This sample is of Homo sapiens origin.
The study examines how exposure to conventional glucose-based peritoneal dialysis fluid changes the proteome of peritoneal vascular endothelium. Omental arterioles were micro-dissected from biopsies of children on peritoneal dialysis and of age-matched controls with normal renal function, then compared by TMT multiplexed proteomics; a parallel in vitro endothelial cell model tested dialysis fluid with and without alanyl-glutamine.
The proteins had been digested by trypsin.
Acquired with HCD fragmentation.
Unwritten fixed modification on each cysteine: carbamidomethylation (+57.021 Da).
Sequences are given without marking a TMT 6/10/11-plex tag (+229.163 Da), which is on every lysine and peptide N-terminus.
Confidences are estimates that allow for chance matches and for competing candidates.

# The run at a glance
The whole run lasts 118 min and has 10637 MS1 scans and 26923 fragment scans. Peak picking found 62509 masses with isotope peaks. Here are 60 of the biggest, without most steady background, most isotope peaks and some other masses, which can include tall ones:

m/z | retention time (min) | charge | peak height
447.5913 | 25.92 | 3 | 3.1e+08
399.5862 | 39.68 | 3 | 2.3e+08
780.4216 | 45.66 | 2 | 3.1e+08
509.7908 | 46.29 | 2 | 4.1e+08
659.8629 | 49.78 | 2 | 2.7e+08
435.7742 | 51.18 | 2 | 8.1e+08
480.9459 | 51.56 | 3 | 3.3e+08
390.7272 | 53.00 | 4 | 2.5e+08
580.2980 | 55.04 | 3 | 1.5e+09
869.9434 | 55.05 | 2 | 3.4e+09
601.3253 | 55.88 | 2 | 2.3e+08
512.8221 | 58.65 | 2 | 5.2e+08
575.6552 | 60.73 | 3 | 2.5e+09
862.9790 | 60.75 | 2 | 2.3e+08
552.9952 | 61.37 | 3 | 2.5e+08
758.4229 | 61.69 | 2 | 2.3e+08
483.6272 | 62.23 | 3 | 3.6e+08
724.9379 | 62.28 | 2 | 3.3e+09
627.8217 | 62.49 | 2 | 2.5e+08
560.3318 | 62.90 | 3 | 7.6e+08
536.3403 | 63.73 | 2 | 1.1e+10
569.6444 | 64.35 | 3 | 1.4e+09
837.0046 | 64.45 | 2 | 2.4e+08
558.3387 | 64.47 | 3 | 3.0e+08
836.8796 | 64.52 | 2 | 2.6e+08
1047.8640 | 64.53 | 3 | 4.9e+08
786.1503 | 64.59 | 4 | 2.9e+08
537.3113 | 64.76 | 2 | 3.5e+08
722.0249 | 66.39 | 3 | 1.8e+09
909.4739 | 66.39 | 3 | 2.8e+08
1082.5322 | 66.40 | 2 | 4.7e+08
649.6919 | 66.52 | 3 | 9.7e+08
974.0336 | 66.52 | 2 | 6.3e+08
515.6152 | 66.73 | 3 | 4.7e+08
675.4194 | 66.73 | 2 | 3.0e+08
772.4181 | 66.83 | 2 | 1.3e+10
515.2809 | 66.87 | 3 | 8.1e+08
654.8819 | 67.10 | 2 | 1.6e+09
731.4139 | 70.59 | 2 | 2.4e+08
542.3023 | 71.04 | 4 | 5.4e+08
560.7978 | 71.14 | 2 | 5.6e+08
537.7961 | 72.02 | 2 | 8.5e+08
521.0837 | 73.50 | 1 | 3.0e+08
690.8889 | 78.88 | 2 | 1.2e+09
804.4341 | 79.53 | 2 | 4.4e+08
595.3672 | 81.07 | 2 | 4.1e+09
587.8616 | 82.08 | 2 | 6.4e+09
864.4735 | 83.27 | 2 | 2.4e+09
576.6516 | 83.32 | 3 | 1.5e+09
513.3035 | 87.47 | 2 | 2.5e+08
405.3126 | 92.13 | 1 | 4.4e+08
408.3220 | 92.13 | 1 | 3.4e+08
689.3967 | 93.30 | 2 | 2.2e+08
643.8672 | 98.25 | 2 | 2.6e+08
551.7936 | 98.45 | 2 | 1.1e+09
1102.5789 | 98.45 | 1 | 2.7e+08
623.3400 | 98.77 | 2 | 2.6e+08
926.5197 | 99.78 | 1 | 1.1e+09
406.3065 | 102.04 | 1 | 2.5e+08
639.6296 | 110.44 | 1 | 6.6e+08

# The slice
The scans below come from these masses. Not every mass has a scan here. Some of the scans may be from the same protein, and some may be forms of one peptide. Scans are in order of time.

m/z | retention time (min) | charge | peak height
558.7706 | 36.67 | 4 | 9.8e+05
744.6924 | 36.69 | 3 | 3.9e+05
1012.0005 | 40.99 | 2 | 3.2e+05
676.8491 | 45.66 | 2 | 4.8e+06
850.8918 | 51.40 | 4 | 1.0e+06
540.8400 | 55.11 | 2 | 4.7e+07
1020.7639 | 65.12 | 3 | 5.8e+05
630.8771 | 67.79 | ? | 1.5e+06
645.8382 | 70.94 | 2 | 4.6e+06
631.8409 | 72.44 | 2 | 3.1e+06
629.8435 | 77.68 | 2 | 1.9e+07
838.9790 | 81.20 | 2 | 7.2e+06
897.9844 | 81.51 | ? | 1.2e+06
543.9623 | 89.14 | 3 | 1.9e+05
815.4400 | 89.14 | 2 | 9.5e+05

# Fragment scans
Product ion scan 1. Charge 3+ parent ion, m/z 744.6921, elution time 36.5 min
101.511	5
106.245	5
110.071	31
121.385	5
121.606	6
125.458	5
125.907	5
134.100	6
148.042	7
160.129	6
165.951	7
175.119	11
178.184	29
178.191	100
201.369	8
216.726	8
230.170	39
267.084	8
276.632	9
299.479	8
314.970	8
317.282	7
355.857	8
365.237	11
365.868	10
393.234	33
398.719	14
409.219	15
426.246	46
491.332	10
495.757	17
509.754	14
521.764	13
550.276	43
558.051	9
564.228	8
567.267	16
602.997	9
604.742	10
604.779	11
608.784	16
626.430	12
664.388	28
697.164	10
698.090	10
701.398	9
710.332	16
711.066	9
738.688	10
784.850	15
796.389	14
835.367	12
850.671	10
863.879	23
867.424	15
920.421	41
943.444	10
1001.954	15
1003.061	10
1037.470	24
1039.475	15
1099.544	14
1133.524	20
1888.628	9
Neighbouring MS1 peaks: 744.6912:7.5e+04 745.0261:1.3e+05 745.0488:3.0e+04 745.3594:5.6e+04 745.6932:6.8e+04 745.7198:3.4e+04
Peptide call: YIGTHGCDTNAACRPGPR (very strong)
Ion assignments: imm(H) 110.071 | y1 175.119 | tag ion 230.170 | a1 365.237 | b1 393.234 | y4-NH3 409.219 | y4 426.246 | b7²⁺ 509.754 | y10²⁺ 550.276 | b8²⁺ 567.267 | b9-H2O²⁺ 608.784 | b4 664.388 | b11²⁺ 710.332 | parent-H2O³⁺ 738.688 | y14²⁺ 784.850 | y7-NH3 796.389 | y15²⁺ 835.367 | y16²⁺ 863.879 | y8-NH3 867.424 | y17²⁺ 920.421 | b15-H2O²⁺ 943.444 | y10 1099.544 | b8 1133.524

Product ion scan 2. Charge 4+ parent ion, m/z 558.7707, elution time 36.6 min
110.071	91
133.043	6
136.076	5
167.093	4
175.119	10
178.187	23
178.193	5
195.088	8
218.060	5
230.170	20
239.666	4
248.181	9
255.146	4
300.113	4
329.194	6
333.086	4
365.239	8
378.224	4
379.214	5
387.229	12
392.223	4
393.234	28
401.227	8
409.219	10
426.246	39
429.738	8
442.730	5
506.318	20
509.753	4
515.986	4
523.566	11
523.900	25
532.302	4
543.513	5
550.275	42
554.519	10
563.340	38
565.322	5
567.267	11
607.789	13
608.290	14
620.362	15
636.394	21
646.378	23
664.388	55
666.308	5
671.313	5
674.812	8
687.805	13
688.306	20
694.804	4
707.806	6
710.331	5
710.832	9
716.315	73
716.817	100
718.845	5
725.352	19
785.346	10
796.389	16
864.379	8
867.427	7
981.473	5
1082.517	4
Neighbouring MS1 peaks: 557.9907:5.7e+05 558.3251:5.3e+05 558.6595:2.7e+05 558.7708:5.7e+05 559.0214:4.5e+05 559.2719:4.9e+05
Same neutral mass as scan 1, at another charge and at about the same time. The peaks in common include scan 1's b1, b4, b7²⁺, b8²⁺, b11²⁺, y1, y4 and y10²⁺.
Peptide call: YIGTHGCDTNAACRPGPR (very strong)
Ion assignments: imm(H) 110.071 | imm(C(cam)) 133.043 | imm(Y) 136.076 | int(HG-CO) 167.093 | y1 175.119 | int(HG) 195.088 | int(GC) 218.060 | tag ion 230.170 | y2-NH3 255.146 | y3 329.194 | int(GCD) 333.086 | a1 365.239 | b5-H2O²⁺ 392.223 | b1 393.234 | b5²⁺ 401.227 | y4-NH3 409.219 | y4 426.246 | b6²⁺ 429.738 | y8²⁺ 442.730 | b2 506.318 | b7²⁺ 509.753 | y14³⁺ 523.566 | y10²⁺ 550.275 | parent-NH3⁴⁺ 554.519 | b3 563.340 | y5-NH3 565.322 | b8²⁺ 567.267 | y11²⁺ 607.789 | y11²⁺ 13C 608.290 | a4 636.394 | b4-H2O 646.378 | b4 664.388 | b10²⁺ 674.812 | y12²⁺ 687.805 | y12²⁺ 13C 688.306 | y13-NH3²⁺ 707.806 | b11²⁺ 710.331 | b11²⁺ 13C 710.832 | y13²⁺ 716.315 | y13²⁺ 13C 716.817 | y6-NH3 725.352 | y7-NH3 796.389 | y8-NH3 867.427 | y9-NH3 981.473 | y10-NH3 1082.517

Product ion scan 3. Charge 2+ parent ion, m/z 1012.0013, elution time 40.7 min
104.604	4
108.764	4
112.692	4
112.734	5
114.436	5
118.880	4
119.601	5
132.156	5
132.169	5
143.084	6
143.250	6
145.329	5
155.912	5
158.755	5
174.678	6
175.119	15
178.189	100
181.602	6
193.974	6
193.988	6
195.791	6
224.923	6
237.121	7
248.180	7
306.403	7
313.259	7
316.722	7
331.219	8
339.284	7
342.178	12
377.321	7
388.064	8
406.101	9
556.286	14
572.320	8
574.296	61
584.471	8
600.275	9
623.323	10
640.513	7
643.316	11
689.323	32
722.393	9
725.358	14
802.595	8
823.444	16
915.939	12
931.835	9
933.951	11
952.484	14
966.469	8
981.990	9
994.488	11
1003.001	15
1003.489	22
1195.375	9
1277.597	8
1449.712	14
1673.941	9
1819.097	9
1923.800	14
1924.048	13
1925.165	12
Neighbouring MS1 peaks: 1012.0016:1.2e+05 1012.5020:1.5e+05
Peptide call: EYTVTEPERDGASPSR (strong)
Ion assignments: y1 175.119 | a1 331.219 | y3-NH3 342.178 | y6-H2O 556.286 | y6 574.296 | b3 623.323 | y7 689.323 | b4 722.393 | b10²⁺ 725.358 | b5 823.444 | b15-H2O²⁺ 915.939 | b6 952.484 | parent-H2O²⁺ 1003.001 | parent-NH3²⁺ 1003.489 | b10 1449.712

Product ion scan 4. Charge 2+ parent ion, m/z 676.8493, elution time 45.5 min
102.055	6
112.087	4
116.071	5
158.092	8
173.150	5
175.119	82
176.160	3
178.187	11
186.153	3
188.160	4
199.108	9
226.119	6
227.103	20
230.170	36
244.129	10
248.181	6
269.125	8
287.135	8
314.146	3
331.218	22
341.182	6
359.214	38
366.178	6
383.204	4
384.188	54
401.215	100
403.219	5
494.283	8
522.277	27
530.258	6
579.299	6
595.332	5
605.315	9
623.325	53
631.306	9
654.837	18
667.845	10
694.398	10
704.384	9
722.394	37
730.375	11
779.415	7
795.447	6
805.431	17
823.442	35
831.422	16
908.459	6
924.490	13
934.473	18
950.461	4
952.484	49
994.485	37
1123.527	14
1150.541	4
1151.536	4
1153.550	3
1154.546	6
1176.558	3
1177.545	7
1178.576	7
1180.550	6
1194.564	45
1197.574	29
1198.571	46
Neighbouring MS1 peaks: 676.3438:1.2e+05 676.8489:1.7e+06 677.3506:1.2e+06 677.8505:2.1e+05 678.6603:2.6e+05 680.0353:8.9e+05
Relative to scan 3, the neutral mass is about 670.30 Da lighter. The peaks in common include that scan's b3, b4, b5, b6 and y1.
Peptide call: EYTVTEPER (very strong)
Ion assignments: imm(E) 102.055 | imm(R-NH3) 112.087 | y1-NH3 158.092 | y1 175.119 | int(EP-CO) 199.108 | int(EP) 227.103 | tag ion 230.170 | y2-NH3 287.135 | a1 331.218 | b1 359.214 | y3-H2O 383.204 | y3-NH3 384.188 | y3 401.215 | a2 494.283 | b2 522.277 | y4 530.258 | a3 595.332 | b3-H2O 605.315 | b3 623.325 | y5 631.306 | parent-H2O²⁺ 667.845 | a4 694.398 | b4-H2O 704.384 | b4 722.394 | y6 730.375 | a5 795.447 | b5-H2O 805.431 | b5 823.442 | y7 831.422 | a6 924.490 | b6-H2O 934.473 | b6 952.484 | y8 994.485 | b8 1178.576

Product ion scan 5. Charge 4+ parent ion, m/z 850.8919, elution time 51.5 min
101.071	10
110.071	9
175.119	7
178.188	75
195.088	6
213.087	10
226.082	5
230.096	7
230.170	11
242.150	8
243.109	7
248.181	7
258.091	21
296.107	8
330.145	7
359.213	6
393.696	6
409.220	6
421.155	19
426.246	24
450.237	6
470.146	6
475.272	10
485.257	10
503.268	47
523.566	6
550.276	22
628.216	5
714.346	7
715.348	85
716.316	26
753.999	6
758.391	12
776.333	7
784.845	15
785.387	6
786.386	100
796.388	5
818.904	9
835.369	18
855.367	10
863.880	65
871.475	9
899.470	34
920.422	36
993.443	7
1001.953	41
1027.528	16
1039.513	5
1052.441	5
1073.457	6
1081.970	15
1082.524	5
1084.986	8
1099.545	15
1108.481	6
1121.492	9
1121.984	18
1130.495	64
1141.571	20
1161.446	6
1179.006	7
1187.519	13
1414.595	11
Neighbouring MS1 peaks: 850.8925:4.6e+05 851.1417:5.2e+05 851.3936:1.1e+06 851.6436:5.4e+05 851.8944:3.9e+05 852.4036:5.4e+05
Relative to scan 1, the neutral mass is about 1168.48 Da heavier. Recurring here: that scan's y1, y4, y10, y10²⁺, y14²⁺, y15²⁺, y16²⁺ and y17²⁺.
Peptide call: EGSPDALQNPCYIGTHGCDTNAACRPGPR (very strong)
Ion assignments: imm(Q) 101.071 | imm(H) 110.071 | y1 175.119 | int(HG) 195.088 | int(PD) 213.087 | int(PC-CO) 230.096 | tag ion 230.170 | int(LQ) 242.150 | int(QN) 243.109 | int(PC) 258.091 | b1 359.213 | y4-NH3 409.220 | int(PCY) 421.155 | y4 426.246 | int(HGCD) 470.146 | a3 475.272 | b3-H2O 485.257 | b3 503.268 | y14³⁺ 523.566 | y10²⁺ 550.276 | b5 715.348 | y13²⁺ 716.316 | y20³⁺ 753.999 | a6 758.391 | y14-NH3²⁺ 776.333 | y14²⁺ 784.845 | b6 786.386 | y7-NH3 796.388 | y15²⁺ 835.369 | y16-NH3²⁺ 855.367 | y16²⁺ 863.880 | a7 871.475 | b7 899.470 | y17²⁺ 920.422 | y18-NH3²⁺ 993.443 | y18²⁺ 1001.953 | b8 1027.528 | y19-NH3²⁺ 1073.457 | y19²⁺ 1081.970 | y10-NH3 1082.524 | b18-H2O²⁺ 1084.986 | y10 1099.545 | y20-H2O²⁺ 1121.492 | y20-NH3²⁺ 1121.984 | y20²⁺ 1130.495 | b9 1141.571 | y21-NH3²⁺ 1179.006 | y21²⁺ 1187.519 | y13-NH3 1414.595

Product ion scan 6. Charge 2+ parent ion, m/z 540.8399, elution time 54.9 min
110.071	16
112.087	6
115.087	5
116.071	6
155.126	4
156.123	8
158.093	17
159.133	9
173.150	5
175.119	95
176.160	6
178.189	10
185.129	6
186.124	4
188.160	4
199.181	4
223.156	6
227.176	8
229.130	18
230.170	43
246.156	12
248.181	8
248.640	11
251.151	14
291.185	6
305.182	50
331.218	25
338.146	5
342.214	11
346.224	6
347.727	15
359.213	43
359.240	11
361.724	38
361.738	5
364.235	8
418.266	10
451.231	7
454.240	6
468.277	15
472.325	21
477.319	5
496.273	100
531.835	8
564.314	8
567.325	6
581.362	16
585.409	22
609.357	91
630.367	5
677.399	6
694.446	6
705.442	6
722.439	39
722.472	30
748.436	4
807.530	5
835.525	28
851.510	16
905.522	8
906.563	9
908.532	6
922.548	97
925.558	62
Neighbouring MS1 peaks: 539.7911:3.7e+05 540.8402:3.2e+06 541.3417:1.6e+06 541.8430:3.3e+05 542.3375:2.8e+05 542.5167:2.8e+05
Peptide call: EHLLLAR (very strong)
Ion assignments: imm(H) 110.071 | imm(R-NH3) 112.087 | y1-NH3 158.093 | y1 175.119 | int(LA) 185.129 | int(LL-CO) 199.181 | int(HL-CO) 223.156 | int(LL) 227.176 | y2-NH3 229.130 | tag ion 230.170 | y2 246.156 | int(HL) 251.151 | a1 331.218 | y3-NH3 342.214 | b1 359.213 | y3 359.240 | b4²⁺ 361.724 | y6²⁺ 361.738 | int(HLL) 364.235 | b5²⁺ 418.266 | a2 468.277 | y4 472.325 | int(HLLL) 477.319 | b2 496.273 | parent-H2O²⁺ 531.835 | a3 581.362 | y5 585.409 | b3 609.357 | a4 694.446 | y6-NH3 705.442 | b4 722.439 | y6 722.472 | a5 807.530 | b5 835.525 | b6 906.563

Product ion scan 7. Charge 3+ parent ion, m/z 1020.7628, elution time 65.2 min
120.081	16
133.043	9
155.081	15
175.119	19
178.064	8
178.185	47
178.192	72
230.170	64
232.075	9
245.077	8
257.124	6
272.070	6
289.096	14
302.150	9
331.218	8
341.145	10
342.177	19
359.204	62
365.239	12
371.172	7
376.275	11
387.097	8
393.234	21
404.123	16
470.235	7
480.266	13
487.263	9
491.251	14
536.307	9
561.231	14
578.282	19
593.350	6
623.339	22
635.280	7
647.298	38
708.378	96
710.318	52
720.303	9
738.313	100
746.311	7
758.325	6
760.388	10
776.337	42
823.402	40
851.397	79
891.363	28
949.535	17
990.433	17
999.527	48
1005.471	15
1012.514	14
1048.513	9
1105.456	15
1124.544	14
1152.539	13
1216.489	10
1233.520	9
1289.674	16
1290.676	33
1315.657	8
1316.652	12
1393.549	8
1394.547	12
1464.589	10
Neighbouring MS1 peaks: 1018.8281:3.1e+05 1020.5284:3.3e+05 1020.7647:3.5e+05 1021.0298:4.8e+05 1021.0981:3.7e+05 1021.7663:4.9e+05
Peptide call: TCSCLPGFSGDGQACQDVDECQPSR (very strong)
Ion assignments: imm(F) 120.081 | imm(C(cam)) 133.043 | int(PG) 155.081 | y1 175.119 | tag ion 230.170 | int(AC) 232.075 | int(DE) 245.077 | int(GQA) 257.124 | int(CQ) 289.096 | int(PGF) 302.150 | b1 331.218 | y3-NH3 342.177 | y3 359.204 | int(CQD) 404.123 | y4-NH3 470.235 | y4 487.263 | b2 491.251 | int(PGFSGD) 561.231 | b3 578.282 | y5 647.298 | a4 710.318 | b4-H2O 720.303 | b4 738.313 | y6-H2O 758.325 | y6 776.337 | a5 823.402 | b5 851.397 | y7 891.363 | y8 990.433 | b7 1005.471 | y9 1105.456 | a8 1124.544 | b8 1152.539 | y10-NH3 1216.489 | y10 1233.520 | y11 1393.549 | y11 13C 1394.547 | y12 1464.589

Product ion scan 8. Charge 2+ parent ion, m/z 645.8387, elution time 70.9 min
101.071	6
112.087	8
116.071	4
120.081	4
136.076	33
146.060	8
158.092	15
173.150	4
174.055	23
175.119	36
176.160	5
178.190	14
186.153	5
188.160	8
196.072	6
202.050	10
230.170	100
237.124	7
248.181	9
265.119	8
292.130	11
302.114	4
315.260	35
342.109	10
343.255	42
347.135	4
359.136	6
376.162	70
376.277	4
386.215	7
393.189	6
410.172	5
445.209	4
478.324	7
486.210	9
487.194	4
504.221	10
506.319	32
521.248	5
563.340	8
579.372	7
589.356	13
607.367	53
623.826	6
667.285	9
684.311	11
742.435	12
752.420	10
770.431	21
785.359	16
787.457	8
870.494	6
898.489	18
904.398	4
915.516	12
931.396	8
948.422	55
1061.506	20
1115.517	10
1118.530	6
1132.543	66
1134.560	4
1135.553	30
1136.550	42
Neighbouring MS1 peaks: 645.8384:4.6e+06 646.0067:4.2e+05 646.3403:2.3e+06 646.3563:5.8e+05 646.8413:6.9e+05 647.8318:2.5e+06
Peptide call: IYTYQW(diox)R (strong)
Ion assignments: imm(Q) 101.071 | imm(R-NH3) 112.087 | imm(Y) 136.076 | y1-NH3 158.092 | y1 175.119 | tag ion 230.170 | int(YT-CO) 237.124 | int(YT) 265.119 | int(YQ) 292.130 | a1 315.260 | b1 343.255 | int(QW(diox)) 347.135 | y2-NH3 376.162 | y2 393.189 | a2 478.324 | y3-NH3 504.221 | b2 506.319 | y3 521.248 | a3 579.372 | b3-H2O 589.356 | b3 607.367 | y4-NH3 667.285 | y4 684.311 | a4 742.435 | b4-H2O 752.420 | b4 770.431 | y5 785.359 | a5 870.494 | b5 898.489 | y6-NH3 931.396 | y6 948.422

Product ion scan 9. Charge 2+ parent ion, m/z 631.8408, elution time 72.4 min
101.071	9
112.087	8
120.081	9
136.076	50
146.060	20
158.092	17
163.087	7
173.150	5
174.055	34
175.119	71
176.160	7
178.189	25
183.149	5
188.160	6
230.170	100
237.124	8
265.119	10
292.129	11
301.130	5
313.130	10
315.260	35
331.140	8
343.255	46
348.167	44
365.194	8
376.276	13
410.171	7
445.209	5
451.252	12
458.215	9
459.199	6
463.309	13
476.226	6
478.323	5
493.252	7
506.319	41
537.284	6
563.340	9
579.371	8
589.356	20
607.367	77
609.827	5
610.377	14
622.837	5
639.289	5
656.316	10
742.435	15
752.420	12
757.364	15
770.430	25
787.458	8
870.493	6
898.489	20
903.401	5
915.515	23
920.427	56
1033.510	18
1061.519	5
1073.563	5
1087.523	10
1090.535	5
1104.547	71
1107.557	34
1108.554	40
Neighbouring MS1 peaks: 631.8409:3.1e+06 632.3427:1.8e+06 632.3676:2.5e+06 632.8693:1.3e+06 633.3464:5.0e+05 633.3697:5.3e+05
Compared with scan 8, the neutral mass is about 28.00 Da lighter. The peaks in common include scan 8's b1, b2, b3, b4, b5 and y1. Moved by the same mass: scan 8's y2 to 365.194, y3 to 493.252, y4 to 656.316, y5 to 757.364, y6 to 920.427.
Peptide call: IYTYQW(kyn)R (strong)
Ion assignments: imm(Q) 101.071 | imm(R-NH3) 112.087 | imm(Y) 136.076 | y1-NH3 158.092 | y1 175.119 | tag ion 230.170 | int(YT-CO) 237.124 | int(YT) 265.119 | int(YQ) 292.129 | a1 315.260 | b1 343.255 | y2-NH3 348.167 | y2 365.194 | y3-NH3 476.226 | a2 478.323 | y3 493.252 | b2 506.319 | a3 579.371 | b3-H2O 589.356 | b3 607.367 | parent-H2O²⁺ 622.837 | y4-NH3 639.289 | y4 656.316 | a4 742.435 | b4-H2O 752.420 | y5 757.364 | b4 770.430 | a5 870.493 | b5 898.489 | y6-NH3 903.401 | y6 920.427

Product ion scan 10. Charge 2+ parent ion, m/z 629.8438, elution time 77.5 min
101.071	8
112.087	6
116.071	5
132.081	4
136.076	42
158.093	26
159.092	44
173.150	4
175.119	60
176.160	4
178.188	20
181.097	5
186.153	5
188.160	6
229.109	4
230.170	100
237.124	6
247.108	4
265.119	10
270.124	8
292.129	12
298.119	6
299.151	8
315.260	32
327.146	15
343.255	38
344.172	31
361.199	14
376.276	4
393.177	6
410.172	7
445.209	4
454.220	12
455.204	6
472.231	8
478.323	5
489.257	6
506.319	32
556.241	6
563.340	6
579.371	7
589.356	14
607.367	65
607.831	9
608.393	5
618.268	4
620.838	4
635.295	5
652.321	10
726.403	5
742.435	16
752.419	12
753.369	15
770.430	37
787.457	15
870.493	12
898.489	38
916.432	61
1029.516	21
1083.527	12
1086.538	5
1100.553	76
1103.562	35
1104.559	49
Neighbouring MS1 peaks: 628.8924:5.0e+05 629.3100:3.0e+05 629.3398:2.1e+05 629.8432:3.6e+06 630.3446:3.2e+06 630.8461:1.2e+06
Against scan 9, this peptide measures about 3.99 Da lighter. Shared peaks include scan 9's b1, b2, b3, b4, b5 and y1. Moved by the same mass: that scan's y2 to 361.199, y3 to 489.257, y4 to 652.321, y5 to 753.369, y6 to 916.432.
Peptide call: IYTYQWR (very strong)
Ion assignments: imm(Q) 101.071 | imm(R-NH3) 112.087 | imm(Y) 136.076 | y1-NH3 158.093 | imm(W) 159.092 | y1 175.119 | tag ion 230.170 | int(YT-CO) 237.124 | int(YT-H2O) 247.108 | int(YT) 265.119 | int(YQ) 292.129 | a1 315.260 | b1 343.255 | y2-NH3 344.172 | y2 361.199 | int(TYQ) 393.177 | y3-NH3 472.231 | a2 478.323 | y3 489.257 | b2 506.319 | int(YTYQ) 556.241 | a3 579.371 | b3-H2O 589.356 | b3 607.367 | parent-H2O²⁺ 620.838 | y4-NH3 635.295 | y4 652.321 | a4 742.435 | b4-H2O 752.419 | y5 753.369 | b4 770.430 | a5 870.493 | b5 898.489 | y6 916.432

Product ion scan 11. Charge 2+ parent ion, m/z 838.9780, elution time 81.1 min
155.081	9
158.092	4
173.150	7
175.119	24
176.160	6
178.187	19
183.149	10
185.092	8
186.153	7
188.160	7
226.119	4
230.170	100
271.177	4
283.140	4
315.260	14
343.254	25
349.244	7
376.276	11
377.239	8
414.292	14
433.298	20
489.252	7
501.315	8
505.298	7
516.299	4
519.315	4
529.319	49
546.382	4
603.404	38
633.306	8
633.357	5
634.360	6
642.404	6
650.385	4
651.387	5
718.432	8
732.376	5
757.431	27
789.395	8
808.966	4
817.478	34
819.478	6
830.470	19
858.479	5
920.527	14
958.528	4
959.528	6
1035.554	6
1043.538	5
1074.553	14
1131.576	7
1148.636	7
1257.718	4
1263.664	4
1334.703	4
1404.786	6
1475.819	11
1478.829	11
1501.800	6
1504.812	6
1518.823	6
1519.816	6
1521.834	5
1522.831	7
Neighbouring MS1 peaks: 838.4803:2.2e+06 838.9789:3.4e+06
Peptide call: LADLDTTDGLGK (very strong)
Ion assignments: tag ion 230.170 | a1 315.260 | b1 343.254 | y1 376.276 | b2 414.292 | y2 433.298 | b3 529.319 | y3 546.382 | y4 603.404 | b4 642.404 | y5 718.432 | b5 757.431 | y6 819.478 | parent-NH3²⁺ 830.470 | b6 858.479 | y7 920.527 | b7 959.528 | y8 1035.554 | b8 1074.553 | b9 1131.576 | y9 1148.636 | y10 1263.664 | y11 1334.703

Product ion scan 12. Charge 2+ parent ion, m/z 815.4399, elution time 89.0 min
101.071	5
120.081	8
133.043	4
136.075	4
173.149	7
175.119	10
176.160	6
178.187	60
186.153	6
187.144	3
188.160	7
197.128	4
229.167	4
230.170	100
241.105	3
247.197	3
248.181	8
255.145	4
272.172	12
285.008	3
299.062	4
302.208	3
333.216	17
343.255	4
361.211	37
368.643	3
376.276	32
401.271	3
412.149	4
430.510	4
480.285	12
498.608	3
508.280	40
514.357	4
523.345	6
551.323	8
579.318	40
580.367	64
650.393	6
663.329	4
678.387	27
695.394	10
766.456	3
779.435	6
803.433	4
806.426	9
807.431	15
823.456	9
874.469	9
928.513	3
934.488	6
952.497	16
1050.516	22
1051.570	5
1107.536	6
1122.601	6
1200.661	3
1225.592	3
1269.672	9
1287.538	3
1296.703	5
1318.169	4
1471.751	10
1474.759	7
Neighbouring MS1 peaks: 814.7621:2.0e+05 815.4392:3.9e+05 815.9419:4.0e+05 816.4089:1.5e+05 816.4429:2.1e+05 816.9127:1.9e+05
Peptide call: MFAVEQDGFK (very strong)
Ion assignments: imm(Q) 101.071 | imm(F) 120.081 | tag ion 230.170 | a1 333.216 | b1 361.211 | y1 376.276 | a2 480.285 | b2 508.280 | y2 523.345 | a3 551.323 | b3 579.318 | y3 580.367 | a4 650.393 | b4 678.387 | y4 695.394 | a5 779.435 | b5 807.431 | y5 823.456 | y6-H2O 934.488 | y6 952.497 | b7 1050.516 | y7 1051.570 | b8 1107.536 | y8 1122.601 | y9 1269.672

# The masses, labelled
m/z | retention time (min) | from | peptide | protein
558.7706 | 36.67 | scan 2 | YIGTHGCDTNAACRPGPR | NID1
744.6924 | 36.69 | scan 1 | YIGTHGCDTNAACRPGPR | NID1
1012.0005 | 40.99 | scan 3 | EYTVTEPERDGASPSR | NID1
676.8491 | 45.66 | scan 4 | EYTVTEPER | NID1
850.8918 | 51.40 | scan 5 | EGSPDALQNPCYIGTHGCDTNAACRPGPR | NID1
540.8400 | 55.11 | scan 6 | EHLLLAR | TUFM
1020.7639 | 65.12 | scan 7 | TCSCLPGFSGDGQACQDVDECQPSR | NID1
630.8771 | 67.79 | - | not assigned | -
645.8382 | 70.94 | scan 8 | IYTYQW(diox)R | NID1
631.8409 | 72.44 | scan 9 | IYTYQW(kyn)R | NID1
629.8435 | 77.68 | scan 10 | IYTYQWR | NID1
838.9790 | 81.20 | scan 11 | LADLDTTDGLGK | NID1
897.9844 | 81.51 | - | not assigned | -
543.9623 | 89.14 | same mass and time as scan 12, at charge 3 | MFAVEQDGFK | NID1
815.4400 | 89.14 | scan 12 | MFAVEQDGFK | NID1

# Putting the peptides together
- Scans 1, 2, 3, 4, 5, 7, 8, 9, 10, 11 and 12: 8 peptides of Nidogen-1 (NID1, P14543). These scans cover residues 108-119, 497-506, 588-610, 662-690 and 786-810 of its 1247 residues.